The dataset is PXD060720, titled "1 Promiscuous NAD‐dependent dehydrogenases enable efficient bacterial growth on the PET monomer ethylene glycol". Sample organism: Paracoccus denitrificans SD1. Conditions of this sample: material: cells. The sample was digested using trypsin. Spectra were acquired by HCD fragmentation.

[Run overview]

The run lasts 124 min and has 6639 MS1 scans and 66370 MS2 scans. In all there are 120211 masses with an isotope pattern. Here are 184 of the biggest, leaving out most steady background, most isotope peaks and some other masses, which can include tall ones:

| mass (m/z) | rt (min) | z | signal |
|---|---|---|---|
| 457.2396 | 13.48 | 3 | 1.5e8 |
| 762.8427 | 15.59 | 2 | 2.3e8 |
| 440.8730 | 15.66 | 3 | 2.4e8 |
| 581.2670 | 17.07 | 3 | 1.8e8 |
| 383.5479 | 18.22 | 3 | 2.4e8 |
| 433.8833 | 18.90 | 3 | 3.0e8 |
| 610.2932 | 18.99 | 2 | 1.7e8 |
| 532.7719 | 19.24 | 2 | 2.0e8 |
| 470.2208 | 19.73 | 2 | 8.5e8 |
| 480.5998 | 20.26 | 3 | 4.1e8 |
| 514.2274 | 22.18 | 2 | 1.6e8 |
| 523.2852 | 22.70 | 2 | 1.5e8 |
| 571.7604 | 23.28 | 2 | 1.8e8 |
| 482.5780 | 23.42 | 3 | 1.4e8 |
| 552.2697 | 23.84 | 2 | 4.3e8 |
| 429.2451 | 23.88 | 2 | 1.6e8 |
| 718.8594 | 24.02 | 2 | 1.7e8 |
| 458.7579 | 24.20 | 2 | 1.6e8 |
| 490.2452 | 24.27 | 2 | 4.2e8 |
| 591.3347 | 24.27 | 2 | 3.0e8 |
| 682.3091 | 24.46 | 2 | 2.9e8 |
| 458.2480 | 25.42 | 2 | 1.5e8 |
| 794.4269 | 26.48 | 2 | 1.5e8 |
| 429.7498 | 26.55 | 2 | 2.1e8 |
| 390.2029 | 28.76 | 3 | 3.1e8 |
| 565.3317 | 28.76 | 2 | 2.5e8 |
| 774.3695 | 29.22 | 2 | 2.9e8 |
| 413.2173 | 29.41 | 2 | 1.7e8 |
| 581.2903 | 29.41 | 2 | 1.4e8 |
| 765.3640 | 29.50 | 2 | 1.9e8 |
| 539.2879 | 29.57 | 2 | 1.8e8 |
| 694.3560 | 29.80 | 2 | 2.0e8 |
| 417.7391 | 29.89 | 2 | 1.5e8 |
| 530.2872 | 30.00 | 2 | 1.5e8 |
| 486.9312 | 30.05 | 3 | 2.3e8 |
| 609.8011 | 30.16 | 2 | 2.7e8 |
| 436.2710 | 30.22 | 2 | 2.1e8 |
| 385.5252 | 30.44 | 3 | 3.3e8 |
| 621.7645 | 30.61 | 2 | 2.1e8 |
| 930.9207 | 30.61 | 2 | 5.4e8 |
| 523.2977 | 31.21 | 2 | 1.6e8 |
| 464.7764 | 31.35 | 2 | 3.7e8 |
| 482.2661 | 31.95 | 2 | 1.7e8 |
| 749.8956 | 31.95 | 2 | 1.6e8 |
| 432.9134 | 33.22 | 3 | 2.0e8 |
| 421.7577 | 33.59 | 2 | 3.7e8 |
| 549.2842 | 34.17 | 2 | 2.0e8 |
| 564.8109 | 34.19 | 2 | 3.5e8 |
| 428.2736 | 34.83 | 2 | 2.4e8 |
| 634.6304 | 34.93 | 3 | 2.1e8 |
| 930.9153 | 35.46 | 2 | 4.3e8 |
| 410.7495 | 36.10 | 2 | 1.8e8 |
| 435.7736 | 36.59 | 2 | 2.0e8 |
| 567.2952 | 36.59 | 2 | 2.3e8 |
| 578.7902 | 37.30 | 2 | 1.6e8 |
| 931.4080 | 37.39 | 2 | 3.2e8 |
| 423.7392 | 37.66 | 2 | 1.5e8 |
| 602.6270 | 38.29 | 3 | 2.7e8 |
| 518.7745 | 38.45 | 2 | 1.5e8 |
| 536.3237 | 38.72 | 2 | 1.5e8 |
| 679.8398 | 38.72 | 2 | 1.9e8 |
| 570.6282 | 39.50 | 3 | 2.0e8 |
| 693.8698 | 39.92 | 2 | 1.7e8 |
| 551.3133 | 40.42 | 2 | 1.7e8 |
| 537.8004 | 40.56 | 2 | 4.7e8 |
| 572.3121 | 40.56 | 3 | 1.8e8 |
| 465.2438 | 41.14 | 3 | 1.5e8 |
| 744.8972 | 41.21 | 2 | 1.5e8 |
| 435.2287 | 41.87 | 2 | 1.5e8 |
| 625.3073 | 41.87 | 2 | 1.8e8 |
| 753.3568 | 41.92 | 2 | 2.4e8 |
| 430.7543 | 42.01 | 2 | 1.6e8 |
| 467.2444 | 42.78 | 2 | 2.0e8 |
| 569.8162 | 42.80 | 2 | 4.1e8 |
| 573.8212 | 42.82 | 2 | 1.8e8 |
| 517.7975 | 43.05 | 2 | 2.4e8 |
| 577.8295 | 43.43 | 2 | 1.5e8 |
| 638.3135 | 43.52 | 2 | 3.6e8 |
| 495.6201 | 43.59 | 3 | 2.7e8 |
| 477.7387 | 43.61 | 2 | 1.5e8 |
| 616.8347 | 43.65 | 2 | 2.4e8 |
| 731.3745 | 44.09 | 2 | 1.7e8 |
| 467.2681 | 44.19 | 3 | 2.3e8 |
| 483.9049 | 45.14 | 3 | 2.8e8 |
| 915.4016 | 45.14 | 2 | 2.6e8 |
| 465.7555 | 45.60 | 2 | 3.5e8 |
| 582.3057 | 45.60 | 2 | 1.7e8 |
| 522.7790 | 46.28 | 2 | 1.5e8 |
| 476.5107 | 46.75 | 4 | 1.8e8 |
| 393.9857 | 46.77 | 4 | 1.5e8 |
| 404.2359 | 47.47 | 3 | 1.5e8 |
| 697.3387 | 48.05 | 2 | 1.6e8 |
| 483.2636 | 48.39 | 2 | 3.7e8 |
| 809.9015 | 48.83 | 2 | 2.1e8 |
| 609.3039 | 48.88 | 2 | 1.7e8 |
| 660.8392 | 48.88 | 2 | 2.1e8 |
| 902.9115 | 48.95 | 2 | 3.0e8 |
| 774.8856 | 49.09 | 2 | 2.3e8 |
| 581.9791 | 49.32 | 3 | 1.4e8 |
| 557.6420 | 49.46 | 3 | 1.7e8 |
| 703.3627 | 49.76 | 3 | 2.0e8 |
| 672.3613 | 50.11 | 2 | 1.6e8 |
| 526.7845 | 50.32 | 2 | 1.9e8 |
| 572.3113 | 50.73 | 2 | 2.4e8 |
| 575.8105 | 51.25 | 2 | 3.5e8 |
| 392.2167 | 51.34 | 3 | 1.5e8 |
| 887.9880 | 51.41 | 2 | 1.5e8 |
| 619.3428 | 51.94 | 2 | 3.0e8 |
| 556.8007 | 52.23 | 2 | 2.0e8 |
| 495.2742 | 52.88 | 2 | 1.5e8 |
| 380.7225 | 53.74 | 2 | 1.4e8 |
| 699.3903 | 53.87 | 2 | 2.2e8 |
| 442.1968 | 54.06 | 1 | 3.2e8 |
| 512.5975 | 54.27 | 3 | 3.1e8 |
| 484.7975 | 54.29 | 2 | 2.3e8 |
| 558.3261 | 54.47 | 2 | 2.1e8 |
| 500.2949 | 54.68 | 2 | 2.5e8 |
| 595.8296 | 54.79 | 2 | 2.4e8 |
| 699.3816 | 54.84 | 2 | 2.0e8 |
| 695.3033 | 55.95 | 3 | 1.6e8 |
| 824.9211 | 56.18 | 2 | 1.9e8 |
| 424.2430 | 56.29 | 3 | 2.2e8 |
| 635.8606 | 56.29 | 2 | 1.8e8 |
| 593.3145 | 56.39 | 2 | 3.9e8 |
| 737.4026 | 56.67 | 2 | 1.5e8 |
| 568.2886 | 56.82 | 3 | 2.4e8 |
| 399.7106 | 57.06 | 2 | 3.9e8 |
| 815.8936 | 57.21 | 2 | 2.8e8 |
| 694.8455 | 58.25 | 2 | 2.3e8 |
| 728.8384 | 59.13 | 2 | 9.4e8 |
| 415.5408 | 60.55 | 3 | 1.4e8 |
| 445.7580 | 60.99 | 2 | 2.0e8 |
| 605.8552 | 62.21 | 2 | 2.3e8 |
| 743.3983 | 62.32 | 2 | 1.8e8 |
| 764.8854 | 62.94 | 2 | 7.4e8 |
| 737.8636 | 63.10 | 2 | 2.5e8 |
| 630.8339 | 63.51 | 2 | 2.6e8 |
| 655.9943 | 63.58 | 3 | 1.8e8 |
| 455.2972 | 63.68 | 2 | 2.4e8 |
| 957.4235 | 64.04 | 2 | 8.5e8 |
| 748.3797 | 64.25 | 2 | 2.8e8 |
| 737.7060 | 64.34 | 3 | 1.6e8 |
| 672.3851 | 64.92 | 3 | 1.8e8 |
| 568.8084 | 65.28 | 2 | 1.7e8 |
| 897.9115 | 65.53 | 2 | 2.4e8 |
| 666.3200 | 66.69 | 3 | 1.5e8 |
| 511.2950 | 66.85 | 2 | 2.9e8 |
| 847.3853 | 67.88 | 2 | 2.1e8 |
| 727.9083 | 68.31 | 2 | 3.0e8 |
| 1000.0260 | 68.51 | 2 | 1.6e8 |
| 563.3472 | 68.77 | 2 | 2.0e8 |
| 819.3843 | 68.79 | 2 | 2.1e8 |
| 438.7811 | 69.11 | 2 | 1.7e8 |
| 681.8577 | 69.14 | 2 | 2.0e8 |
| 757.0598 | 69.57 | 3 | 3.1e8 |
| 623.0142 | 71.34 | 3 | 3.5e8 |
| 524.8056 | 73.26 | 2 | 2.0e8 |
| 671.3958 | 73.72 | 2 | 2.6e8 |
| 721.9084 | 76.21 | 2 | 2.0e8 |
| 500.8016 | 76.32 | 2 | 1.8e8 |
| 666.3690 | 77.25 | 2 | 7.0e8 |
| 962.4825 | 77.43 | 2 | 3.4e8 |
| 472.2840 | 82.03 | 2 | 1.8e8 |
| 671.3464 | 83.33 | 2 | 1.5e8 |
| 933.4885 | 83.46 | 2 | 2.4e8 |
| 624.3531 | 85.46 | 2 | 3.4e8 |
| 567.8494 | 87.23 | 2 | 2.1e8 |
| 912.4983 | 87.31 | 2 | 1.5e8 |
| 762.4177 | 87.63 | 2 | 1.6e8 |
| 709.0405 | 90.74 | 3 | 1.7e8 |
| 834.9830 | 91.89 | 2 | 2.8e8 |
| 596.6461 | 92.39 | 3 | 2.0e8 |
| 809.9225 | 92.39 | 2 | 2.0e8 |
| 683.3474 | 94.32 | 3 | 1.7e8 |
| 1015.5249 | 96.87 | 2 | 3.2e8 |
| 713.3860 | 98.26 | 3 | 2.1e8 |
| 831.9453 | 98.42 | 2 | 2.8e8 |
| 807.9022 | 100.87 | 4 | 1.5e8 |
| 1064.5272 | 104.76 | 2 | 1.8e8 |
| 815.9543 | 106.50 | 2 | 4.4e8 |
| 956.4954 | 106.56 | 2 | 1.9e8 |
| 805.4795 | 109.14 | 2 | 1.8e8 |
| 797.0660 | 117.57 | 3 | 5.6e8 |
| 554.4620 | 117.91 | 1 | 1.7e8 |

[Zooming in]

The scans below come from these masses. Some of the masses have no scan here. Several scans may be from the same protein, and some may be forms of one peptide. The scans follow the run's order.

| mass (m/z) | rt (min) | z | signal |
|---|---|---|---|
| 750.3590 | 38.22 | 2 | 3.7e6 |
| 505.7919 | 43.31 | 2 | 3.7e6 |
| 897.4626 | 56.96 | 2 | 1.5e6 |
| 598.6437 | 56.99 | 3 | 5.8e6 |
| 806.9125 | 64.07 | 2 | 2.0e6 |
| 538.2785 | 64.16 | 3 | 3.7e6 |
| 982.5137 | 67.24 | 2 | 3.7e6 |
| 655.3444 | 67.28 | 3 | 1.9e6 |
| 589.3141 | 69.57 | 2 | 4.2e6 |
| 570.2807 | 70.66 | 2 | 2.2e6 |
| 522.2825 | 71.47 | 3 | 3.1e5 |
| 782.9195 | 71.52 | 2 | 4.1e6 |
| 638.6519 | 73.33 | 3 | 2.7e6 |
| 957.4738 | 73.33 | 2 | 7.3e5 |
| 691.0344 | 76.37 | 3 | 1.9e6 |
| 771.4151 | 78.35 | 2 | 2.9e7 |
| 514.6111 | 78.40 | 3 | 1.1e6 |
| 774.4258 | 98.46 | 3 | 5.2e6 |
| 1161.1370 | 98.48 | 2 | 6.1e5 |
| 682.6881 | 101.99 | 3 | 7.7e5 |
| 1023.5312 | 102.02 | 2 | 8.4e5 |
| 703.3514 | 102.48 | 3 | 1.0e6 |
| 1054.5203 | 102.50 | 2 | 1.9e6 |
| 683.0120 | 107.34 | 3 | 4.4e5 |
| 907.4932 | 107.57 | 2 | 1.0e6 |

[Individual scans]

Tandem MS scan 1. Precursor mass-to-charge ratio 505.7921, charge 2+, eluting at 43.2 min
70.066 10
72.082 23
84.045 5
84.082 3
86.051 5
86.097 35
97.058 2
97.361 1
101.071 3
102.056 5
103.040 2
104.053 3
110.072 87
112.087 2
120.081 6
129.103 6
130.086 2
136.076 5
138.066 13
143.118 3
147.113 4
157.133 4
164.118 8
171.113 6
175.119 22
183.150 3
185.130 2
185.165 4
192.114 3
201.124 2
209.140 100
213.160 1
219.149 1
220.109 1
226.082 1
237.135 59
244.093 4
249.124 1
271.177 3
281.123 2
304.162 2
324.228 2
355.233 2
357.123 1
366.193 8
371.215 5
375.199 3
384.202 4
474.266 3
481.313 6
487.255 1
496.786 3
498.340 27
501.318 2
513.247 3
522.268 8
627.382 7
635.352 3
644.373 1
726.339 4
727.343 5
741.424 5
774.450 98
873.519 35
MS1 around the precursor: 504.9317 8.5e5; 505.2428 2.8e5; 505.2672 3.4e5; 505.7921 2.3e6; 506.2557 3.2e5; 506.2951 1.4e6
Hits:
* HVFEPIIR (confidence 99%)
Marked peaks: 175.119 = y1, 498.340 = y4, 627.382 = y5, 774.450 = y6, 873.519 = y7, 237.135 = b2, 384.202 = b3, 513.247 = b4, 271.177 = y2-NH3, 481.313 = y4-NH3, 366.193 = b3-H2O, 209.140 = a2, 496.786 = parent-H2O^2, 324.228 = int(PII), 487.255 = int(FEPI), 70.066 = imm(P), 72.082 = imm(V), 84.045 = imm(E-H2O), 86.097 = imm(L/I), 102.056 = imm(E), 110.072 = imm(H), 112.087 = imm(R-NH3), 120.081 = imm(F)

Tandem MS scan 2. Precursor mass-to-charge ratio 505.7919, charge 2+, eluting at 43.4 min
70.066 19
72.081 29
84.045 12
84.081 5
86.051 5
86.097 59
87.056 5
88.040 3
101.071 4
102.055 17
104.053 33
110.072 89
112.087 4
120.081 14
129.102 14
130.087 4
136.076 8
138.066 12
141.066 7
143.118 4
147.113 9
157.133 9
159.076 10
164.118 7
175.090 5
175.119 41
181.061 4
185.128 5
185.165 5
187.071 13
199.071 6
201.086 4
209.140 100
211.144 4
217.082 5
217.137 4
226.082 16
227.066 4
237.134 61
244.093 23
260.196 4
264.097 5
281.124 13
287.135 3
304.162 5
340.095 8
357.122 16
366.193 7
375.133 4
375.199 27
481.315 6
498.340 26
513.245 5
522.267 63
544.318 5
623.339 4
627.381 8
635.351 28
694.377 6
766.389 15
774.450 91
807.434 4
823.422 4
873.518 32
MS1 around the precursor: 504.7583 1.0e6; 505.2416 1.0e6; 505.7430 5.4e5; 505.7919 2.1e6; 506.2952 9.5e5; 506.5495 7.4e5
Same precursor as scan 1 and at about the same time. Recurring here: scan 1's b2, b4, y1, y4, y5, y6 and y7.
Hits:
* HVFEPIIR (confidence 99%)
Marked peaks: 175.119 = y1, 498.340 = y4, 627.381 = y5, 774.450 = y6, 873.518 = y7, 237.134 = b2, 513.245 = b4, 481.315 = y4-NH3, 366.193 = b3-H2O, 209.140 = a2, 211.144 = int(PI), 70.066 = imm(P), 72.081 = imm(V), 84.045 = imm(E-H2O), 86.097 = imm(L/I), 102.055 = imm(E), 110.072 = imm(H), 112.087 = imm(R-NH3), 120.081 = imm(F)

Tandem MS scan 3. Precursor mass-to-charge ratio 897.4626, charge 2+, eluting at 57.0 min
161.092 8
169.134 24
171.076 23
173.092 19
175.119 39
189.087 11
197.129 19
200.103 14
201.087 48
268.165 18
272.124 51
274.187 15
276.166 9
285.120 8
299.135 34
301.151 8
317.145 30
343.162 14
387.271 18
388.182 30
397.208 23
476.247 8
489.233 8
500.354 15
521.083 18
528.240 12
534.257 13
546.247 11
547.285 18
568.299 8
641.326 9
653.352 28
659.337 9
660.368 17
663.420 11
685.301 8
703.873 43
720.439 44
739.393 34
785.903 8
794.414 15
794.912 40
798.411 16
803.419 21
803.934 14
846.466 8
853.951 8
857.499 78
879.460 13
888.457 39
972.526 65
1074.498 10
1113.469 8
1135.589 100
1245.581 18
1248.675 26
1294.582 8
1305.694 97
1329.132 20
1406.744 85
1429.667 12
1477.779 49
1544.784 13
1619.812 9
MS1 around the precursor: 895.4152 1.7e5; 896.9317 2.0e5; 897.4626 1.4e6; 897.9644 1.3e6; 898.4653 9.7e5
Hits:
* STQATGLYDHGYLLVR (confidence 99%)
Marked peaks: 175.119 = y1, 274.187 = y2, 387.271 = y3, 500.354 = y4, 663.420 = y5, 720.439 = y6, 857.499 = y7, 972.526 = y8, 1135.589 = y9, 568.299 = y9^2, 1248.675 = y10, 1305.694 = y11, 653.352 = y11^2, 1406.744 = y12, 703.873 = y12^2, 1477.779 = y13, 739.393 = y13^2, 803.419 = y14^2, 853.951 = y15^2, 189.087 = b2, 317.145 = b3, 388.182 = b4, 489.233 = b5, 546.247 = b6, 659.337 = b7, 1294.582 = b12, 1619.812 = b15, 794.414 = y14-H2O^2, 794.912 = y14-NH3^2, 171.076 = b2-H2O, 299.135 = b3-H2O, 528.240 = b6-H2O, 641.326 = b7-H2O, 161.092 = a2, 888.457 = parent-H2O^2, 173.092 = int(AT), 200.103 = int(QA), 301.151 = int(TQA)

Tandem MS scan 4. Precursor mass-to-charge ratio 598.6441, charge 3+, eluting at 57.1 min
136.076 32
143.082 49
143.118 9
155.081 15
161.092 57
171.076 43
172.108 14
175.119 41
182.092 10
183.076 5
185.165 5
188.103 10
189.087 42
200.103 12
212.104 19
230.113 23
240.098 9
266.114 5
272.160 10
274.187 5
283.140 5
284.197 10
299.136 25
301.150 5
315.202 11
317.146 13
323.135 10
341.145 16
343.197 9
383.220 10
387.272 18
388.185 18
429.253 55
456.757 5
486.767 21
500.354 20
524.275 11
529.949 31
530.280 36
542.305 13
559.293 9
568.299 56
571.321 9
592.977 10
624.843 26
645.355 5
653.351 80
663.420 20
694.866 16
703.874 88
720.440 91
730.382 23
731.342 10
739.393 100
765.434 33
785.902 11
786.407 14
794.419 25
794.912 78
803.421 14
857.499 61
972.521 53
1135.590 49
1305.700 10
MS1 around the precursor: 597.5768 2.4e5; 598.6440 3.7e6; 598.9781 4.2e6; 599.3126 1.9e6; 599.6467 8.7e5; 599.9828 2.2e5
Same neutral mass as scan 3, in a different charge state and at about the same time. The peaks in common include that scan's y8, y9, y9^2, y11, y11^2, y12^2, y13^2 and y14^2.
Hits:
* STQATGLYDHGYLLVR (confidence 99%)
Marked peaks: 175.119 = y1, 274.187 = y2, 387.272 = y3, 500.354 = y4, 663.420 = y5, 720.440 = y6, 857.499 = y7, 429.253 = y7^2, 972.521 = y8, 486.767 = y8^2, 1135.590 = y9, 568.299 = y9^2, 624.843 = y10^2, 1305.700 = y11, 653.351 = y11^2, 703.874 = y12^2, 739.393 = y13^2, 803.421 = y14^2, 189.087 = b2, 317.146 = b3, 388.185 = b4, 559.293 = y9-H2O^2, 694.866 = y12-H2O^2, 730.382 = y13-H2O^2, 794.419 = y14-H2O^2, 794.912 = y14-NH3^2, 171.076 = b2-H2O, 299.136 = b3-H2O, 161.092 = a2, 172.108 = int(QA-CO), 200.103 = int(QA), 212.104 = int(TQ-H2O), 230.113 = int(TQ), 272.160 = int(TGL), 283.140 = int(TQA-H2O), 301.150 = int(TQA), 343.197 = int(ATGL), 136.076 = imm(Y)

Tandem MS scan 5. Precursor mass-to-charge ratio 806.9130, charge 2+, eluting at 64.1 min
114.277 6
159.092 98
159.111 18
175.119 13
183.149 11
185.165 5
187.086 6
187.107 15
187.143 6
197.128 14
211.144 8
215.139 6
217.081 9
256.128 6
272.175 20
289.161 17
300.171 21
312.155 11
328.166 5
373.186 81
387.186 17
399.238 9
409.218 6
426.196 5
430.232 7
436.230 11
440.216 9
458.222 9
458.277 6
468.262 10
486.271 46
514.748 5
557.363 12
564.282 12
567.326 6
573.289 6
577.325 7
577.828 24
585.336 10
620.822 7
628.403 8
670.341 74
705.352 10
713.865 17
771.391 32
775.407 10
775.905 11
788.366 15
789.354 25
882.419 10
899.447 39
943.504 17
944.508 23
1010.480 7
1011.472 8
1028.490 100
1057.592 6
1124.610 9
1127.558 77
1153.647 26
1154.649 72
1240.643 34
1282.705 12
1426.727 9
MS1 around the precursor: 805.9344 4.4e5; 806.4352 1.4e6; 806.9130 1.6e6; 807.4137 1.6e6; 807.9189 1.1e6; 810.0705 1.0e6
Hits:
* SVWLVEQTPHFGGR (confidence 99%)
Marked peaks: 175.119 = y1, 289.161 = y3, 436.230 = y4, 573.289 = y5, 670.341 = y6, 771.391 = y7, 899.447 = y8, 1028.490 = y9, 514.748 = y9^2, 1127.558 = y10, 564.282 = y10^2, 1240.643 = y11, 620.822 = y11^2, 1426.727 = y12, 713.865 = y12^2, 187.107 = b2, 373.186 = b3, 486.271 = b4, 585.336 = b5, 882.419 = y8-NH3, 1010.480 = y9-H2O, 1011.472 = y9-NH3, 705.352 = y12-NH3^2, 468.262 = b4-H2O, 567.326 = b5-H2O, 159.111 = a2, 458.277 = a4, 272.175 = int(WL-CO), 300.171 = int(WL), 399.238 = int(VWL), 458.222 = int(VEQT), 159.092 = imm(W)

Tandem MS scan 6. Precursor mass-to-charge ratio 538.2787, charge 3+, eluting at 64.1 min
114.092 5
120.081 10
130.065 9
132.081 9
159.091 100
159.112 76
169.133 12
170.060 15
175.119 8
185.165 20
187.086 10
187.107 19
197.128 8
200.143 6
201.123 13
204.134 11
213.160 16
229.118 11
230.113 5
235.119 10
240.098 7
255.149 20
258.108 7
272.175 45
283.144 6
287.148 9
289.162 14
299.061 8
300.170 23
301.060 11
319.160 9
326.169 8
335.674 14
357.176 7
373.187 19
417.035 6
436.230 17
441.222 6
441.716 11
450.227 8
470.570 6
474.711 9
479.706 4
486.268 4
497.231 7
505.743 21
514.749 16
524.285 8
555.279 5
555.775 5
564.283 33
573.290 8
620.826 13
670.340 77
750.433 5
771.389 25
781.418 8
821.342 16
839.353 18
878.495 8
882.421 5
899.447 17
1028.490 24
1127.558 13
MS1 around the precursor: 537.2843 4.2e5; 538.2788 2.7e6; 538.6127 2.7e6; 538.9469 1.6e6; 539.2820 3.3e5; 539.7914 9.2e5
The same neutral mass as scan 5, in a different charge state and at about the same time. The peaks in common include scan 5's y6, y7, y8, y9, y9^2, y10, y10^2 and y11^2.
Hits:
* SVWLVEQTPHFGGR (confidence 99%)
Marked peaks: 175.119 = y1, 289.162 = y3, 436.230 = y4, 573.290 = y5, 287.148 = y5^2, 670.340 = y6, 335.674 = y6^2, 771.389 = y7, 899.447 = y8, 450.227 = y8^2, 1028.490 = y9, 514.749 = y9^2, 1127.558 = y10, 564.283 = y10^2, 620.826 = y11^2, 187.107 = b2, 373.187 = b3, 486.268 = b4, 882.421 = y8-NH3, 441.222 = y8-H2O^2, 441.716 = y8-NH3^2, 505.743 = y9-H2O^2, 555.279 = y10-H2O^2, 555.775 = y10-NH3^2, 159.112 = a2, 185.165 = int(LV-CO), 201.123 = int(VE-CO), 213.160 = int(LV), 229.118 = int(VE), 230.113 = int(QT), 235.119 = int(PH), 240.098 = int(EQ-H2O), 258.108 = int(EQ), 272.175 = int(WL-CO), 300.170 = int(WL), 357.176 = int(VEQ), 120.081 = imm(F), 159.091 = imm(W)

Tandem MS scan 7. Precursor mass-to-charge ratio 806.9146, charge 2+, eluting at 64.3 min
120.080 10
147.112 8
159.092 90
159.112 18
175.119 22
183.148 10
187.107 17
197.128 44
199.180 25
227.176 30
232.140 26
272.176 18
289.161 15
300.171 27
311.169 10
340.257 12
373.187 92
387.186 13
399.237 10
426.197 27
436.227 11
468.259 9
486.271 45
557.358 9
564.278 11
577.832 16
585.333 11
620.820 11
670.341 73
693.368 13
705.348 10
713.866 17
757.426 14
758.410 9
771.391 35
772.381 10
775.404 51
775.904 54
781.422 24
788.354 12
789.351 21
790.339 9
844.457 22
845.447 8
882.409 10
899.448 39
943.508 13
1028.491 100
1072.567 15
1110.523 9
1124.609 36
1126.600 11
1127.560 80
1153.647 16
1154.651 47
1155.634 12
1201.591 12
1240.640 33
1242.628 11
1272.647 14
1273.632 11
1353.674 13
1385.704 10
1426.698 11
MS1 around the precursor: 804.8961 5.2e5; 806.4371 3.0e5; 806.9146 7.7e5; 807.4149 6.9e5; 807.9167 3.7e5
Same neutral mass as scan 6, at another charge and at about the same time. Shared peaks include scan 6's y4, y6, y7, y8, y9, y10, y10^2 and y11^2.
Hits:
* SVWLVEQTPHFGGR (confidence 99%)
Marked peaks: 175.119 = y1, 232.140 = y2, 289.161 = y3, 436.227 = y4, 670.341 = y6, 771.391 = y7, 899.448 = y8, 1028.491 = y9, 1127.560 = y10, 564.278 = y10^2, 1240.640 = y11, 620.820 = y11^2, 713.866 = y12^2, 187.107 = b2, 373.187 = b3, 486.271 = b4, 585.333 = b5, 1110.523 = y10-NH3, 705.348 = y12-NH3^2, 468.259 = b4-H2O, 159.112 = a2, 272.176 = int(WL-CO), 300.171 = int(WL), 399.237 = int(VWL), 120.080 = imm(F), 159.092 = imm(W)

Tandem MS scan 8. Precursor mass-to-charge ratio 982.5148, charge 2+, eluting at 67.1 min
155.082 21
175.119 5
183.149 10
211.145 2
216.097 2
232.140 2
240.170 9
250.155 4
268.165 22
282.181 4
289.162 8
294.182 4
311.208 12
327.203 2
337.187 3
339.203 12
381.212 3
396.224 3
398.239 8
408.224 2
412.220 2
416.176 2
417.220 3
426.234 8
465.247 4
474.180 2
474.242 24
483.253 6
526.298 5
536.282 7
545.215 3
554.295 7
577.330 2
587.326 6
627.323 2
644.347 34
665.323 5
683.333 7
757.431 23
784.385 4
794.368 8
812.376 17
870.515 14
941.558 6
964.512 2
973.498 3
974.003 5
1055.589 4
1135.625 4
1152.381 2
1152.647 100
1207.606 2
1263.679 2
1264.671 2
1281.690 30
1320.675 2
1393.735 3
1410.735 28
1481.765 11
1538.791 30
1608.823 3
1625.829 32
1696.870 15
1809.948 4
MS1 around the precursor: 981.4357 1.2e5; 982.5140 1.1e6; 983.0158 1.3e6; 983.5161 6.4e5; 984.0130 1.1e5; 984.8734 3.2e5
Hits:
* GPIASGAEEPNALLGLGQGGR (confidence 99%)
Marked peaks: 175.119 = y1, 232.140 = y2, 289.162 = y3, 417.220 = y4, 474.242 = y5, 587.326 = y6, 644.347 = y7, 757.431 = y8, 870.515 = y9, 941.558 = y10, 1055.589 = y11, 1152.647 = y12, 1281.690 = y13, 1410.735 = y14, 1481.765 = y15, 1538.791 = y16, 1625.829 = y17, 1696.870 = y18, 1809.948 = y19, 155.082 = b2, 268.165 = b3, 339.203 = b4, 426.234 = b5, 483.253 = b6, 554.295 = b7, 683.333 = b8, 812.376 = b9, 1207.606 = b13, 1320.675 = b14, 627.323 = y7-NH3, 1135.625 = y12-NH3, 1263.679 = y13-H2O, 1264.671 = y13-NH3, 250.155 = b3-H2O, 408.224 = b5-H2O, 465.247 = b6-H2O, 536.282 = b7-H2O, 665.323 = b8-H2O, 794.368 = b9-H2O, 240.170 = a3, 311.208 = a4, 398.239 = a5, 526.298 = a7, 784.385 = a9, 974.003 = parent-NH3^2, 183.149 = int(PI-CO), 211.145 = int(PI), 216.097 = int(ASG), 282.181 = int(PIA), 396.224 = int(PNAL)

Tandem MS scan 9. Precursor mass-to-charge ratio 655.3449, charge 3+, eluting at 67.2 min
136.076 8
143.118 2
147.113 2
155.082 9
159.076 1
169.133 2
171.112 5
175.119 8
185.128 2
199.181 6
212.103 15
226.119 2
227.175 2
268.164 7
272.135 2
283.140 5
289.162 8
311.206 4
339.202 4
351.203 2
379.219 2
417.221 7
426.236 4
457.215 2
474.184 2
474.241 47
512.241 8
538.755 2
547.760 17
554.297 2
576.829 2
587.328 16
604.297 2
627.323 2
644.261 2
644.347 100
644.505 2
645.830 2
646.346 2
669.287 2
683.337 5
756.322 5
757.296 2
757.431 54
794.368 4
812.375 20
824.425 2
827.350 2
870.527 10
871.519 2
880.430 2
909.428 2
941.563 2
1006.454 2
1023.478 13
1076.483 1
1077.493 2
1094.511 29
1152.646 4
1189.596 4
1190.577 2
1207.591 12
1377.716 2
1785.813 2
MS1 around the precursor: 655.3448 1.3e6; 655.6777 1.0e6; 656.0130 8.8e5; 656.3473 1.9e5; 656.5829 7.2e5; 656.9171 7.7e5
Same neutral mass as scan 8, in a different charge state and at about the same time. The peaks in common include that scan's y4, y5, y6, y7, y8, y9, y10 and y12.
Hits:
* GPIASGAEEPNALLGLGQGGR (confidence 99%)
Marked peaks: 175.119 = y1, 289.162 = y3, 417.221 = y4, 474.241 = y5, 587.328 = y6, 644.347 = y7, 757.431 = y8, 379.219 = y8^2, 870.527 = y9, 941.563 = y10, 1152.646 = y12, 576.829 = y12^2, 155.082 = b2, 268.164 = b3, 339.202 = b4, 426.236 = b5, 554.297 = b7, 683.337 = b8, 812.375 = b9, 909.428 = b10, 1023.478 = b11, 1094.511 = b12, 1207.591 = b13, 1377.716 = b15, 272.135 = y3-NH3, 457.215 = y5-NH3, 627.323 = y7-NH3, 794.368 = b9-H2O, 1006.454 = b11-NH3, 1076.483 = b12-H2O, 1077.493 = b12-NH3, 1189.596 = b13-H2O, 1190.577 = b13-NH3, 311.206 = a4, 143.118 = int(LG-CO), 159.076 = int(AS), 171.112 = int(LG), 185.128 = int(IA), 199.181 = int(LL-CO), 212.103 = int(PN), 227.175 = int(LL), 283.140 = int(PNA)

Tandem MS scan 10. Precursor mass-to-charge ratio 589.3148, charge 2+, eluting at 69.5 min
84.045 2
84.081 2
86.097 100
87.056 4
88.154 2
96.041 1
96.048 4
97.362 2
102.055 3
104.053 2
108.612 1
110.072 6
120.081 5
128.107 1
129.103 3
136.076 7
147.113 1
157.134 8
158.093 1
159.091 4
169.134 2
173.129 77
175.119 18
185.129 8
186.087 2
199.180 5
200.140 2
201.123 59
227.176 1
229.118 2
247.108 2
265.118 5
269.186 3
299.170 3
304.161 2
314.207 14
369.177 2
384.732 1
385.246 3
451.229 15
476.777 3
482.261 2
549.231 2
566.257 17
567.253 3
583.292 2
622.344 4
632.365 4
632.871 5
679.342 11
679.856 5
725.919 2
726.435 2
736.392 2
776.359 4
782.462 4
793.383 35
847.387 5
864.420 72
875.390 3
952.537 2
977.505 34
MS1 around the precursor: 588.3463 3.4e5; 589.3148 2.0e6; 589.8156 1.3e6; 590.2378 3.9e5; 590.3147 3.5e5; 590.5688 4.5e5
Hits:
* SLIANLDFER (confidence 99%)
Marked peaks: 175.119 = y1, 304.161 = y2, 451.229 = y3, 566.257 = y4, 679.342 = y5, 793.383 = y6, 864.420 = y7, 977.505 = y8, 201.123 = b2, 314.207 = b3, 385.246 = b4, 158.093 = y1-NH3, 549.231 = y4-NH3, 776.359 = y6-NH3, 847.387 = y7-NH3, 482.261 = b5-NH3, 173.129 = a2, 157.134 = int(IA-CO), 185.129 = int(IA), 186.087 = int(AN), 199.180 = int(LI-CO), 227.176 = int(LI), 229.118 = int(LD), 299.170 = int(IAN), 84.045 = imm(E-H2O), 86.097 = imm(L/I), 87.056 = imm(N), 102.055 = imm(E), 120.081 = imm(F)

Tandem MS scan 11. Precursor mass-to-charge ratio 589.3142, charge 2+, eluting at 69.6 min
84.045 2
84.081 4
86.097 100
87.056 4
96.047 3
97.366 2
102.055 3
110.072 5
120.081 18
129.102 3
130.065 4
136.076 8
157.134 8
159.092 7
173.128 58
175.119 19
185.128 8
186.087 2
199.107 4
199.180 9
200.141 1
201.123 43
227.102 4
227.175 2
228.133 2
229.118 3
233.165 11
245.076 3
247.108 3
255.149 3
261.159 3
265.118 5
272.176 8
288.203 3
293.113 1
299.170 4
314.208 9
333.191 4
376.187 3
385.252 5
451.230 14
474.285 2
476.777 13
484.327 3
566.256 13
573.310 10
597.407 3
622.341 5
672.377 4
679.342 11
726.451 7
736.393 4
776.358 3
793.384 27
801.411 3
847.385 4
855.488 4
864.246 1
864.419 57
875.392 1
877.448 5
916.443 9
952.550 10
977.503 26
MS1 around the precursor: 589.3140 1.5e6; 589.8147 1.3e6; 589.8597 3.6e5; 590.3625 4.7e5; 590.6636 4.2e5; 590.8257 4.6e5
Same precursor as scan 10 and at about the same time. Shared peaks include that scan's b3, y1, y3, y4, y5, y6, y7 and y8.
Hits:
* SLIANLDFER (confidence 99%)
Marked peaks: 175.119 = y1, 451.230 = y3, 566.256 = y4, 679.342 = y5, 793.384 = y6, 864.419 = y7, 977.503 = y8, 201.123 = b2, 314.208 = b3, 776.358 = y6-NH3, 173.128 = a2, 157.134 = int(IA-CO), 185.128 = int(IA), 186.087 = int(AN), 199.180 = int(LI-CO), 200.141 = int(NL-CO), 227.175 = int(LI), 228.133 = int(NL), 229.118 = int(LD), 299.170 = int(IAN), 376.187 = int(LDF), 84.045 = imm(E-H2O), 86.097 = imm(L/I), 87.056 = imm(N), 102.055 = imm(E), 120.081 = imm(F)

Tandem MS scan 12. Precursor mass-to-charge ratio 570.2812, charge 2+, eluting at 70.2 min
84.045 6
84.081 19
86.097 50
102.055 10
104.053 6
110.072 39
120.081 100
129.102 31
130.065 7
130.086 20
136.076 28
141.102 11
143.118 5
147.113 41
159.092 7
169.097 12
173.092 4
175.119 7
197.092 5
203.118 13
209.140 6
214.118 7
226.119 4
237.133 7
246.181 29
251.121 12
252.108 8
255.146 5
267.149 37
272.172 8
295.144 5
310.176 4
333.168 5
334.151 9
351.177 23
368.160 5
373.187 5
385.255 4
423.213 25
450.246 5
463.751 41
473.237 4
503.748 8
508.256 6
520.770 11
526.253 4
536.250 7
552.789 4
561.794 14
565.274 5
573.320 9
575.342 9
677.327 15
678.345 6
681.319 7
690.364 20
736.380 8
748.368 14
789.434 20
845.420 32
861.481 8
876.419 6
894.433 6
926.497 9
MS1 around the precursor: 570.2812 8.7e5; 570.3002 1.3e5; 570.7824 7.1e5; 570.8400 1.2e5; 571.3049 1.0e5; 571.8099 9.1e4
Hits:
* FFPAGFYYK (confidence 99%)
Marked peaks: 147.113 = y1, 310.176 = y2, 473.237 = y3, 677.327 = y5, 748.368 = y6, 845.420 = y7, 423.213 = y7^2, 295.144 = b2, 129.102 = y1-H2O, 130.086 = y1-NH3, 267.149 = a2, 226.119 = int(PAG), 368.160 = int(GFY), 373.187 = int(FPAG), 536.250 = int(PAGFY), 84.081 = imm(K-NH3), 120.081 = imm(F), 136.076 = imm(Y)

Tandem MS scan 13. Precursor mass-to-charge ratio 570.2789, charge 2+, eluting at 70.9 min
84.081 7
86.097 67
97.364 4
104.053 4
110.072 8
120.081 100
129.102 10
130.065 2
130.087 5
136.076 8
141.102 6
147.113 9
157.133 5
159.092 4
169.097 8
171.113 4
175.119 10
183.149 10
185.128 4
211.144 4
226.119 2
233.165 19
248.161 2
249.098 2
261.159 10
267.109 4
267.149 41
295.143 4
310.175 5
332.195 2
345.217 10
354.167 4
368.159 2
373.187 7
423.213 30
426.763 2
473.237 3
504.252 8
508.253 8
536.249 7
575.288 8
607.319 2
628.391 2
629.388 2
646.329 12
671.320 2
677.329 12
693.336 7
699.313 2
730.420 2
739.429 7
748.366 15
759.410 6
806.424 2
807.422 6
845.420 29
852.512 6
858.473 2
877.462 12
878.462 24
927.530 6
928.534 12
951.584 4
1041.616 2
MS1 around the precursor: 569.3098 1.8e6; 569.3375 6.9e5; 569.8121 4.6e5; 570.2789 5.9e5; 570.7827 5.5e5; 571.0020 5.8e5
Same precursor as scan 12. Shared peaks include that scan's b2, y1, y2, y3, y5, y6, y7 and y7^2.
Hits:
* FFPAGFYYK (confidence 99%)
Marked peaks: 147.113 = y1, 310.175 = y2, 473.237 = y3, 677.329 = y5, 748.366 = y6, 845.420 = y7, 423.213 = y7^2, 295.143 = b2, 129.102 = y1-H2O, 130.087 = y1-NH3, 267.149 = a2, 141.102 = int(PA-CO), 169.097 = int(PA), 226.119 = int(PAG), 368.159 = int(GFY), 373.187 = int(FPAG), 536.249 = int(PAGFY), 699.313 = int(PAGFYY), 84.081 = imm(K-NH3), 120.081 = imm(F), 136.076 = imm(Y)
Another precursor seems to contribute: TEKPVALIVLAAGQGSR [z=3] - 175.119 = y1, 504.252 = y5, 575.288 = y6, 646.329 = y7, 739.429 = b7, 759.410 = y8, 858.473 = y9, 951.584 = b9

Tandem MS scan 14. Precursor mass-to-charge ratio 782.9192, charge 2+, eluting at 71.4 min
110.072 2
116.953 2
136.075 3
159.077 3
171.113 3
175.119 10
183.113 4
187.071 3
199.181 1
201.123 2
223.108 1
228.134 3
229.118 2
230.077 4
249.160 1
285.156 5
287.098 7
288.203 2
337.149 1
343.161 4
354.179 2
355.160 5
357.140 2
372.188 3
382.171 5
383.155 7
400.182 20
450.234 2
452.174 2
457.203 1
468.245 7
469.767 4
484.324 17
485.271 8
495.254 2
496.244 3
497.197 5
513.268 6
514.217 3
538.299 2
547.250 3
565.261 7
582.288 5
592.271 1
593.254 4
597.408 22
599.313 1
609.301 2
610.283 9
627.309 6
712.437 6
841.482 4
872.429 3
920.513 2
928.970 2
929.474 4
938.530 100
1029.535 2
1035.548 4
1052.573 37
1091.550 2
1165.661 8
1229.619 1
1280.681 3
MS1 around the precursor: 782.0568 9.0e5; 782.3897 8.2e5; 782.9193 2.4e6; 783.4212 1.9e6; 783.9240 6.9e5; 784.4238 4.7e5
Hits:
* LGNDLNPEDLPVIR (confidence 99%)
Marked peaks: 175.119 = y1, 288.203 = y2, 484.324 = y4, 597.408 = y5, 712.437 = y6, 841.482 = y7, 938.530 = y8, 469.767 = y8^2, 1052.573 = y9, 1165.661 = y10, 1280.681 = y11, 171.113 = b2, 285.156 = b3, 400.182 = b4, 513.268 = b5, 627.309 = b6, 920.513 = y8-H2O, 1035.548 = y9-NH3, 382.171 = b4-H2O, 383.155 = b4-NH3, 495.254 = b5-H2O, 496.244 = b5-NH3, 609.301 = b6-H2O, 610.283 = b6-NH3, 372.188 = a4, 485.271 = a5, 599.313 = a6, 201.123 = int(DL-CO), 228.134 = int(LN), 229.118 = int(DL), 230.077 = int(ND), 287.098 = int(GND), 343.161 = int(NDL), 457.203 = int(NDLN)

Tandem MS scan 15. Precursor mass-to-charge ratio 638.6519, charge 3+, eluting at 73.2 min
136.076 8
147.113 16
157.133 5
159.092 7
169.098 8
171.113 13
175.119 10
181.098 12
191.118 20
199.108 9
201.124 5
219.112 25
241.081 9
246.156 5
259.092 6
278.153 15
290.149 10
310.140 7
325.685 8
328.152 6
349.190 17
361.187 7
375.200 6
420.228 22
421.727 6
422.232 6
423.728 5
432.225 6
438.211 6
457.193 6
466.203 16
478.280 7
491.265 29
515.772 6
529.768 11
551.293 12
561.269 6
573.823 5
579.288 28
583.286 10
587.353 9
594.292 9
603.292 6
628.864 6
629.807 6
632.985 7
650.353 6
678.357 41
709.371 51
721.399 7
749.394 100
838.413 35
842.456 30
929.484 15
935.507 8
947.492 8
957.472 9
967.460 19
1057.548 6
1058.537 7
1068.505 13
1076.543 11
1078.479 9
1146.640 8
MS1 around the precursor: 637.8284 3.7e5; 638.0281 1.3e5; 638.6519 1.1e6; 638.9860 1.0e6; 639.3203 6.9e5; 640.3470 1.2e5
Hits:
* DGVGHIVAPTEEAFAAAMK (confidence 99%)
Marked peaks: 147.113 = y1, 278.153 = y2, 349.190 = y3, 420.228 = y4, 491.265 = y5, 709.371 = y7, 838.413 = y8, 967.460 = y9, 1068.505 = y10, 583.286 = y11^2, 466.203 = b5, 579.288 = b6, 290.149 = b6^2, 678.357 = b7, 749.394 = b8, 375.200 = b8^2, 423.728 = b9^2, 947.492 = b10, 1076.543 = b11, 603.292 = b12^2, 929.484 = b10-H2O, 1058.537 = b11-H2O, 529.768 = b11-H2O^2, 594.292 = b12-H2O^2, 629.807 = b13-H2O^2, 438.211 = a5, 551.293 = a6, 721.399 = a8, 957.472 = parent^2, 169.098 = int(AP), 171.113 = int(VA), 181.098 = int(PT-H2O), 191.118 = int(AF-CO), 199.108 = int(PT), 219.112 = int(AF), 241.081 = int(EE-H2O), 259.092 = int(EE), 310.140 = int(PTE-H2O), 328.152 = int(PTE), 361.187 = int(AFAA), 457.193 = int(PTEE)

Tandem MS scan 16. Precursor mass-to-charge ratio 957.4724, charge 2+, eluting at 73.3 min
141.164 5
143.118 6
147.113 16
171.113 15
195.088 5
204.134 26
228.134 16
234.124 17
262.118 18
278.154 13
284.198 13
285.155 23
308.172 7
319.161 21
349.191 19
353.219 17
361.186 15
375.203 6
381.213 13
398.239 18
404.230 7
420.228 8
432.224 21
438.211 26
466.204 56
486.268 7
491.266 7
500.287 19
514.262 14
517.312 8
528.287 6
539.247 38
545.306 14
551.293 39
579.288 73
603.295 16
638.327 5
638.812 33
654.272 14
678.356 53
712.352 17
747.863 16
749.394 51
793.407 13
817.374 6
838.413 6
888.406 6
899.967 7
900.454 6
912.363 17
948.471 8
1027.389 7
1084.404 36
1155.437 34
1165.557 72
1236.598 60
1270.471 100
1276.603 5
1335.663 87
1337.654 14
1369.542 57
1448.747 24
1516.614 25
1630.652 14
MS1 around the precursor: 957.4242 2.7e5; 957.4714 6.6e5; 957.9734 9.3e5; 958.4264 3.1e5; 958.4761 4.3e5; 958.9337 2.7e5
Same neutral mass as scan 15, in a different charge state and at about the same time. Recurring here: scan 15's b8, b12^2, y1, y2, y3, y4, y5 and y8.
Hits:
* DGVGHIVAPTEEAFAAAMK (confidence 99%)
Marked peaks: 147.113 = y1, 278.154 = y2, 349.191 = y3, 420.228 = y4, 491.266 = y5, 638.327 = y6, 838.413 = y8, 1165.557 = y11, 1236.598 = y12, 1335.663 = y13, 1448.747 = y14, 793.407 = y15^2, 899.967 = y18^2, 466.204 = b5, 579.288 = b6, 678.356 = b7, 749.394 = b8, 603.295 = b12^2, 638.812 = b13^2, 712.352 = b14^2, 747.863 = b15^2, 438.211 = a5, 551.293 = a6, 948.471 = parent-H2O^2, 195.088 = int(GH), 308.172 = int(GHI), 361.186 = int(AFAA)
Another precursor seems to contribute: IGLNFVDAGDEEDGYDGK [z=2] - 171.113 = b2, 204.134 = y2, 284.198 = b3, 319.161 = y3, 398.239 = b4, 539.247 = y5, 545.306 = b5, 654.272 = y6, 912.363 = y8, 1027.389 = y9, 1084.404 = y10, 1155.437 = y11, 1270.471 = y12, 1369.542 = y13, 1516.614 = y14, 1630.652 = y15

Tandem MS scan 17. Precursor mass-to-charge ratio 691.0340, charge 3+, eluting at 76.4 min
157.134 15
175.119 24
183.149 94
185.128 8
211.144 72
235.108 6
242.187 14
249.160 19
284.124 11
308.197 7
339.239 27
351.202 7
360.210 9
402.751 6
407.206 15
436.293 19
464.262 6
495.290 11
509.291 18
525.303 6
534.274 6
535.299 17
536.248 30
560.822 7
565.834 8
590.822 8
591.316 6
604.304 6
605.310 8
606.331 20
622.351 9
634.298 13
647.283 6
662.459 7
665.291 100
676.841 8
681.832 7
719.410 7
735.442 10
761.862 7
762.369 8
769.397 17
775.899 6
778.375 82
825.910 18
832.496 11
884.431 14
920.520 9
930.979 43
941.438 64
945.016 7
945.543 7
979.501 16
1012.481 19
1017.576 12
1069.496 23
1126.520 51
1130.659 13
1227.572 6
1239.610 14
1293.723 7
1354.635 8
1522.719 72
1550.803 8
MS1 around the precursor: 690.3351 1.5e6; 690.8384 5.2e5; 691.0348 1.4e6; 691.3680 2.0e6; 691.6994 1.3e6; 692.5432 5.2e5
Hits:
* LPPLKPADIGGAYIEETMR (confidence 99%)
Marked peaks: 175.119 = y1, 407.206 = y3, 536.248 = y4, 665.291 = y5, 778.375 = y6, 941.438 = y7, 1012.481 = y8, 1069.496 = y9, 1126.520 = y10, 1239.610 = y11, 1354.635 = y12, 1522.719 = y14, 761.862 = y14^2, 825.910 = y15^2, 930.979 = y17^2, 979.501 = y18^2, 211.144 = b2, 308.197 = b3, 832.496 = b8, 1130.659 = b12, 565.834 = b12^2, 1293.723 = b13, 647.283 = y5-H2O, 183.149 = a2, 235.108 = int(AY), 242.187 = int(LK), 284.124 = int(PAD), 339.239 = int(PLK), 436.293 = int(PPLK), 622.351 = int(PLKPAD), 762.369 = y14^2 M+1

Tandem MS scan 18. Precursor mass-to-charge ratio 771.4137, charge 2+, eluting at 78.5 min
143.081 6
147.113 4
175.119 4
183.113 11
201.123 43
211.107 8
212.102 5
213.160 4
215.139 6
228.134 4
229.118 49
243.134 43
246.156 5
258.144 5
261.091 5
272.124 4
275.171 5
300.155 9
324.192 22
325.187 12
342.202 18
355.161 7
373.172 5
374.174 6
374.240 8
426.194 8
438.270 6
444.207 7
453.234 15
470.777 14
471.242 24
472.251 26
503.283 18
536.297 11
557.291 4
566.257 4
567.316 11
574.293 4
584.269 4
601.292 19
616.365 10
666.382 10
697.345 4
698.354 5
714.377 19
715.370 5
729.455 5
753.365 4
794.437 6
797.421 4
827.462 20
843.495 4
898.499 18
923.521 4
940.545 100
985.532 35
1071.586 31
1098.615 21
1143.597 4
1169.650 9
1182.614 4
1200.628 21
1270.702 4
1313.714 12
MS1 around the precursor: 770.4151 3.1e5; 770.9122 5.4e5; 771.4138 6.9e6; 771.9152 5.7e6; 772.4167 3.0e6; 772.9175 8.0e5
Hits:
* AAETALSALLEPEAR (confidence 99%)
Marked peaks: 175.119 = y1, 246.156 = y2, 472.251 = y4, 601.292 = y5, 714.377 = y6, 827.462 = y7, 898.499 = y8, 985.532 = y9, 1098.615 = y10, 1169.650 = y11, 1270.702 = y12, 143.081 = b2, 272.124 = b3, 373.172 = b4, 444.207 = b5, 557.291 = b6, 584.269 = y5-NH3, 355.161 = b4-H2O, 426.194 = b5-H2O, 697.345 = b8-H2O, 923.521 = b10-H2O
Another precursor seems to contribute: EVLEMPNLIEVQK [z=2] - 147.113 = y1, 229.118 = b2, 275.171 = y2, 342.202 = b3, 374.240 = y3, 471.242 = b4, 503.283 = y4, 616.365 = y5, 729.455 = y6, 843.495 = y7, 940.545 = y8, 1071.586 = y9, 1200.628 = y10, 1313.714 = y11

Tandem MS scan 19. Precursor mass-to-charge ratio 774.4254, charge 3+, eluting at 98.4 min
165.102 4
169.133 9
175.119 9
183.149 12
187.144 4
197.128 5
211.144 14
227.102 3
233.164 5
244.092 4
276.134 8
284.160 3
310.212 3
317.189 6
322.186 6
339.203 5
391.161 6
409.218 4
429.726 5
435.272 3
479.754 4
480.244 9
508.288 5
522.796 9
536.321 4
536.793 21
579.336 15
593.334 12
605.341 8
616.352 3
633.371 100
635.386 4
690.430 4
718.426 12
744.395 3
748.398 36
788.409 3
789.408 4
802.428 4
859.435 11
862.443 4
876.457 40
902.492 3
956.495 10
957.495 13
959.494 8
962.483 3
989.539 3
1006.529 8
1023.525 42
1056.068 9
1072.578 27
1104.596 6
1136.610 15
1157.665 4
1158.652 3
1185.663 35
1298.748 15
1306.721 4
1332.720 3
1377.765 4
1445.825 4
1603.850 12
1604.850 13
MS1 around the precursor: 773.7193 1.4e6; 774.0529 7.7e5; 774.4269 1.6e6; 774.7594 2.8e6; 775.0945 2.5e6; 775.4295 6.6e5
Hits:
* LPVSLAHPEAGLLFQDPTLFR (confidence 99%)
Marked peaks: 175.119 = y1, 322.186 = y2, 435.272 = y3, 536.321 = y4, 633.371 = y5, 317.189 = y5^2, 748.398 = y6, 876.457 = y7, 1023.525 = y8, 1136.610 = y9, 1306.721 = y11, 1377.765 = y12, 1603.850 = y14, 802.428 = y14^2, 1006.529 = y18^2, 1056.068 = y19^2, 1104.596 = y20^2, 211.144 = b2, 310.212 = b3, 718.426 = b7, 1072.578 = b11, 536.793 = b11^2, 1185.663 = b12, 593.334 = b12^2, 1298.748 = b13, 1445.825 = b14, 859.435 = y7-NH3, 429.726 = y7-H2O^2, 862.443 = y15-NH3^2, 183.149 = a2, 690.430 = a7, 1157.665 = a12, 169.133 = int(PV-CO), 197.128 = int(PV), 227.102 = int(PE), 244.092 = int(QD), 276.134 = int(FQ), 284.160 = int(PVS), 391.161 = int(FQD), 409.218 = int(SLAH), 605.341 = int(PVSLAH), 1604.850 = y14 M+1

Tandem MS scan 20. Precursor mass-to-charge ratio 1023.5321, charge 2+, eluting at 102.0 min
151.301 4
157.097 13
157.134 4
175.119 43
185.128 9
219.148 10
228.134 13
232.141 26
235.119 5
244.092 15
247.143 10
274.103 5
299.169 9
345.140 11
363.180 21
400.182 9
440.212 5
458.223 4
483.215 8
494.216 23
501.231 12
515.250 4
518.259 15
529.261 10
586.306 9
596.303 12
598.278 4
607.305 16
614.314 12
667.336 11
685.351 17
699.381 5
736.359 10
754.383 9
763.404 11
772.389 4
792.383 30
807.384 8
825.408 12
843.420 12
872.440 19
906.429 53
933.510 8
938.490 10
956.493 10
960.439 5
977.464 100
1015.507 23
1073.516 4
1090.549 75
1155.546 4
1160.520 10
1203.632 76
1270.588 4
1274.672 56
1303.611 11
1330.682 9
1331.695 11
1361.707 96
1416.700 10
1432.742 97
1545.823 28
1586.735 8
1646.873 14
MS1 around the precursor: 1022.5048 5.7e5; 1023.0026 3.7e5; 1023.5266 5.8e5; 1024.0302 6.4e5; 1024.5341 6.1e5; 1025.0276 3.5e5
Hits:
* GVAGDTLASALLANGQLMMGR (confidence 90%)
Marked peaks: 175.119 = y1, 232.141 = y2, 363.180 = y3, 494.216 = y4, 607.305 = y5, 792.383 = y7, 906.429 = y8, 977.464 = y9, 1090.549 = y10, 1203.632 = y11, 1274.672 = y12, 1361.707 = y13, 1432.742 = y14, 1545.823 = y15, 1646.873 = y16, 157.097 = b2, 228.134 = b3, 400.182 = b5, 501.231 = b6, 614.314 = b7, 685.351 = b8, 772.389 = b9, 843.420 = b10, 960.439 = y9-NH3, 1073.516 = y10-NH3, 872.440 = y17-H2O^2, 483.215 = b6-H2O, 596.303 = b7-H2O, 667.336 = b8-H2O, 825.408 = b10-H2O, 938.490 = b11-H2O, 157.134 = int(LA-CO), 185.128 = int(LA), 244.092 = int(AGD), 274.103 = int(GDT), 299.169 = int(LAN), 345.140 = int(AGDT)

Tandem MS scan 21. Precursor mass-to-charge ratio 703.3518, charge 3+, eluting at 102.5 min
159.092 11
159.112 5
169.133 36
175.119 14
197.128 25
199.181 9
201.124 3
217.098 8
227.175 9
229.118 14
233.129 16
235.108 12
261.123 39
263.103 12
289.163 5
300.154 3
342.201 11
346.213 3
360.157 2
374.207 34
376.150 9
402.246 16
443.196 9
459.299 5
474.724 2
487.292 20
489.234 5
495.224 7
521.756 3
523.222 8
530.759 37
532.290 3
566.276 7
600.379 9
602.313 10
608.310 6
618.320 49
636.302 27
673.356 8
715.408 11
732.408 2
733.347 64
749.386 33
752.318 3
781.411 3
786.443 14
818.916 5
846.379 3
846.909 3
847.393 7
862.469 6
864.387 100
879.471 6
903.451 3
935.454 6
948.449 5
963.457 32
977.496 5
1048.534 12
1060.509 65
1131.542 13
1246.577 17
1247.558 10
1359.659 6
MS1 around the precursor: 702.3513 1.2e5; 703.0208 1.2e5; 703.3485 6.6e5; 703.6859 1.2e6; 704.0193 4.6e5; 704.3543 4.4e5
Hits:
* FDPYILIDAPVMDSELNR (confidence 99%)
Marked peaks: 175.119 = y1, 289.163 = y2, 402.246 = y3, 618.320 = y5, 733.347 = y6, 864.387 = y7, 963.457 = y8, 1060.509 = y9, 530.759 = y9^2, 1131.542 = y10, 566.276 = y10^2, 1246.577 = y11, 1359.659 = y12, 263.103 = b2, 360.157 = b3, 523.222 = b4, 636.302 = b5, 749.386 = b6, 862.469 = b7, 977.496 = b8, 1048.534 = b9, 846.379 = y7-H2O, 521.756 = y9-H2O^2, 235.108 = a2, 495.224 = a4, 608.310 = a5, 169.133 = int(PV-CO), 197.128 = int(PV), 199.181 = int(IL-CO), 201.124 = int(ID-CO), 227.175 = int(IL), 229.118 = int(ID), 233.129 = int(PY-CO), 261.123 = int(PY), 300.154 = int(IDA), 342.201 = int(LID), 374.207 = int(PYI), 376.150 = int(DPY), 443.196 = int(PVMD), 487.292 = int(PYIL), 489.234 = int(DPYI), 600.379 = int(PYILI)

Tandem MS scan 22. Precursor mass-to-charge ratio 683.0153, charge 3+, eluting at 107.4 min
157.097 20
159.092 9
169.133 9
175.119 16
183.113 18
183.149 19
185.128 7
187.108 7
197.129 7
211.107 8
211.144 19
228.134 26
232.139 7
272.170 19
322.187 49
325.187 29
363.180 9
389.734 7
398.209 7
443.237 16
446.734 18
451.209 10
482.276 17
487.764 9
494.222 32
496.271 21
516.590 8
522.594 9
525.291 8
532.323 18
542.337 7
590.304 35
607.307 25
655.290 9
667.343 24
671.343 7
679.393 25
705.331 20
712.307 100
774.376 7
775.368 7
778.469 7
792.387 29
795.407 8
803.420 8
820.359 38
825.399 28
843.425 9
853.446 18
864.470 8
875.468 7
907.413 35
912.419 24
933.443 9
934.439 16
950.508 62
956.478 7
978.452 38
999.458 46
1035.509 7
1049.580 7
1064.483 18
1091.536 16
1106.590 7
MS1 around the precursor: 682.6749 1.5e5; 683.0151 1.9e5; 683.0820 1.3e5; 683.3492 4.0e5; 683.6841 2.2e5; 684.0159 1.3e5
Against scan 20, this peptide measures about 0.97 Da heavier. Shared peaks include that scan's b3, b10, y1, y2, y3, y4, y5 and y7. Shifted by that mass: scan 20's y8 to 907.413, y9 to 978.452, y10 to 1091.536.
Hits:
* GVAGDTLASALLAN[Deamidated]GQLMMGR (confidence 99%)
Marked peaks: 175.119 = y1, 232.139 = y2, 363.180 = y3, 494.222 = y4, 607.307 = y5, 792.387 = y7, 907.413 = y8, 978.452 = y9, 1091.536 = y10, 157.097 = b2, 228.134 = b3, 843.425 = b10, 667.343 = b8-H2O

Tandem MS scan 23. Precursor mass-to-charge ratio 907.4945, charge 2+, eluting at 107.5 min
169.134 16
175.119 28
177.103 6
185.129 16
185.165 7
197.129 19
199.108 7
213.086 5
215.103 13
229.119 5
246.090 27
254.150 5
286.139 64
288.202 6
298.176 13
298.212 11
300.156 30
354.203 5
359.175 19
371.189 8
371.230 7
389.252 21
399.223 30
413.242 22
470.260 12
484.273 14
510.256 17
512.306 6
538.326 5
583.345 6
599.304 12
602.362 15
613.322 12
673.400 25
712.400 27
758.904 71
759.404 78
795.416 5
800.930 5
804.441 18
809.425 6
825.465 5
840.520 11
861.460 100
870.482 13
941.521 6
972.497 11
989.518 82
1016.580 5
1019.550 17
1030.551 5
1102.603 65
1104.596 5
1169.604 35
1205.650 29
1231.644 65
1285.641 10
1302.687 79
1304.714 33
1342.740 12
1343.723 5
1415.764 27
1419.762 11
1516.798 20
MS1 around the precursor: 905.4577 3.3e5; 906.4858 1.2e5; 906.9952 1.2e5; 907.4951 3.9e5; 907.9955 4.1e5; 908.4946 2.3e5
Hits:
* VDALLAELQGMANVTLR (confidence 99%)
Marked peaks: 175.119 = y1, 288.202 = y2, 389.252 = y3, 602.362 = y5, 673.400 = y6, 804.441 = y7, 861.460 = y8, 989.518 = y9, 1102.603 = y10, 1231.644 = y11, 1302.687 = y12, 1415.764 = y13, 215.103 = b2, 286.139 = b3, 399.223 = b4, 512.306 = b5, 583.345 = b6, 825.465 = b8, 972.497 = y9-NH3, 371.230 = a4, 185.129 = int(AL), 298.212 = int(ALL), 300.156 = int(DAL), 413.242 = int(DALL)

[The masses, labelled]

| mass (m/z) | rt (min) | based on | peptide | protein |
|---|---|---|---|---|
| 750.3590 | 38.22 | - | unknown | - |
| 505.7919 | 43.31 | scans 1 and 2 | HVFEPIIR | Sarcosine oxidase, alpha subunit family (A1AZD3) |
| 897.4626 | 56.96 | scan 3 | STQATGLYDHGYLLVR | Sarcosine oxidase, alpha subunit family (A1AZD3) |
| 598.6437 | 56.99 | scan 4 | STQATGLYDHGYLLVR | Sarcosine oxidase, alpha subunit family (A1AZD3) |
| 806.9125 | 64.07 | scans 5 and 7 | SVWLVEQTPHFGGR | Sarcosine oxidase, alpha subunit family (A1AZD3) |
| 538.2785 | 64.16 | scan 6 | SVWLVEQTPHFGGR | Sarcosine oxidase, alpha subunit family (A1AZD3) |
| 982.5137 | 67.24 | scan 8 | GPIASGAEEPNALLGLGQGGR | Sarcosine oxidase, alpha subunit family (A1AZD3) |
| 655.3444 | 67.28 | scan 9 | GPIASGAEEPNALLGLGQGGR | Sarcosine oxidase, alpha subunit family (A1AZD3) |
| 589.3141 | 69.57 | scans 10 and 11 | SLIANLDFER | CDP-glycerol:poly(Glycerophosphate) glycerophosphotransferase (A1BC43) |
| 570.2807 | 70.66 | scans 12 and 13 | FFPAGFYYK | Sarcosine oxidase, alpha subunit family (A1AZD3) |
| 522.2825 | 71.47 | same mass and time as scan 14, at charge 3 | LGNDLNPEDLPVIR | CDP-glycerol:poly(Glycerophosphate) glycerophosphotransferase (A1BC43) |
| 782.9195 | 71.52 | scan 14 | LGNDLNPEDLPVIR | CDP-glycerol:poly(Glycerophosphate) glycerophosphotransferase (A1BC43) |
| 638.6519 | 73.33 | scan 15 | DGVGHIVAPTEEAFAAAMK | CDP-glycerol:poly(Glycerophosphate) glycerophosphotransferase (A1BC43) |
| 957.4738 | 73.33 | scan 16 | DGVGHIVAPTEEAFAAAMK | CDP-glycerol:poly(Glycerophosphate) glycerophosphotransferase (A1BC43) |
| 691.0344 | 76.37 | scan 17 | LPPLKPADIGGAYIEETMR | CDP-glycerol:poly(Glycerophosphate) glycerophosphotransferase (A1BC43) |
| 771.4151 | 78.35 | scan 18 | AAETALSALLEPEAR | CDP-glycerol:poly(Glycerophosphate) glycerophosphotransferase (A1BC43) |
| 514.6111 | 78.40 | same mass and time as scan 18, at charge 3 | AAETALSALLEPEAR | CDP-glycerol:poly(Glycerophosphate) glycerophosphotransferase (A1BC43) |
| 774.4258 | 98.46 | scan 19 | LPVSLAHPEAGLLFQDPTLFR | CDP-glycerol:poly(Glycerophosphate) glycerophosphotransferase (A1BC43) |
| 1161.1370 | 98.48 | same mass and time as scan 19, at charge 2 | LPVSLAHPEAGLLFQDPTLFR | CDP-glycerol:poly(Glycerophosphate) glycerophosphotransferase (A1BC43) |
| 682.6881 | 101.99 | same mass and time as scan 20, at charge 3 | GVAGDTLASALLANGQLMMGR | Sarcosine oxidase, alpha subunit family (A1AZD3) |
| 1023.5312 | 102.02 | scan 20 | GVAGDTLASALLANGQLMMGR | Sarcosine oxidase, alpha subunit family (A1AZD3) |
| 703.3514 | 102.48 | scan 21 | FDPYILIDAPVMDSELNR | CDP-glycerol:poly(Glycerophosphate) glycerophosphotransferase (A1BC43) |
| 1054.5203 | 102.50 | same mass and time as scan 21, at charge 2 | FDPYILIDAPVMDSELNR | CDP-glycerol:poly(Glycerophosphate) glycerophosphotransferase (A1BC43) |
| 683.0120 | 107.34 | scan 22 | GVAGDTLASALLAN[Deamidated]GQLMMGR | Sarcosine oxidase, alpha subunit family (A1AZD3) |
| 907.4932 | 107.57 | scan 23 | VDALLAELQGMANVTLR | Sarcosine oxidase, alpha subunit family (A1AZD3) |

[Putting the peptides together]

- Scans 1, 2, 3, 4, 5, 6, 7, 8, 9, 12, 13, 20, 22 and 23: 7 peptides of Sarcosine oxidase, alpha subunit family (Pden_0515, A1AZD3). These scans cover residues 33-53, 62-82, 123-131, 142-149, 197-210, 222-238 and 240-255 of its 977 residues.
- Scans 10, 11, 14, 15, 16, 17, 18, 19 and 21: 7 peptides of CDP-glycerol:poly(Glycerophosphate) glycerophosphotransferase (Pden_5027, A1BC43). These scans cover residues 414-428, 458-485, 520-533, 654-674, 787-805 and 812-830 of its 856 residues.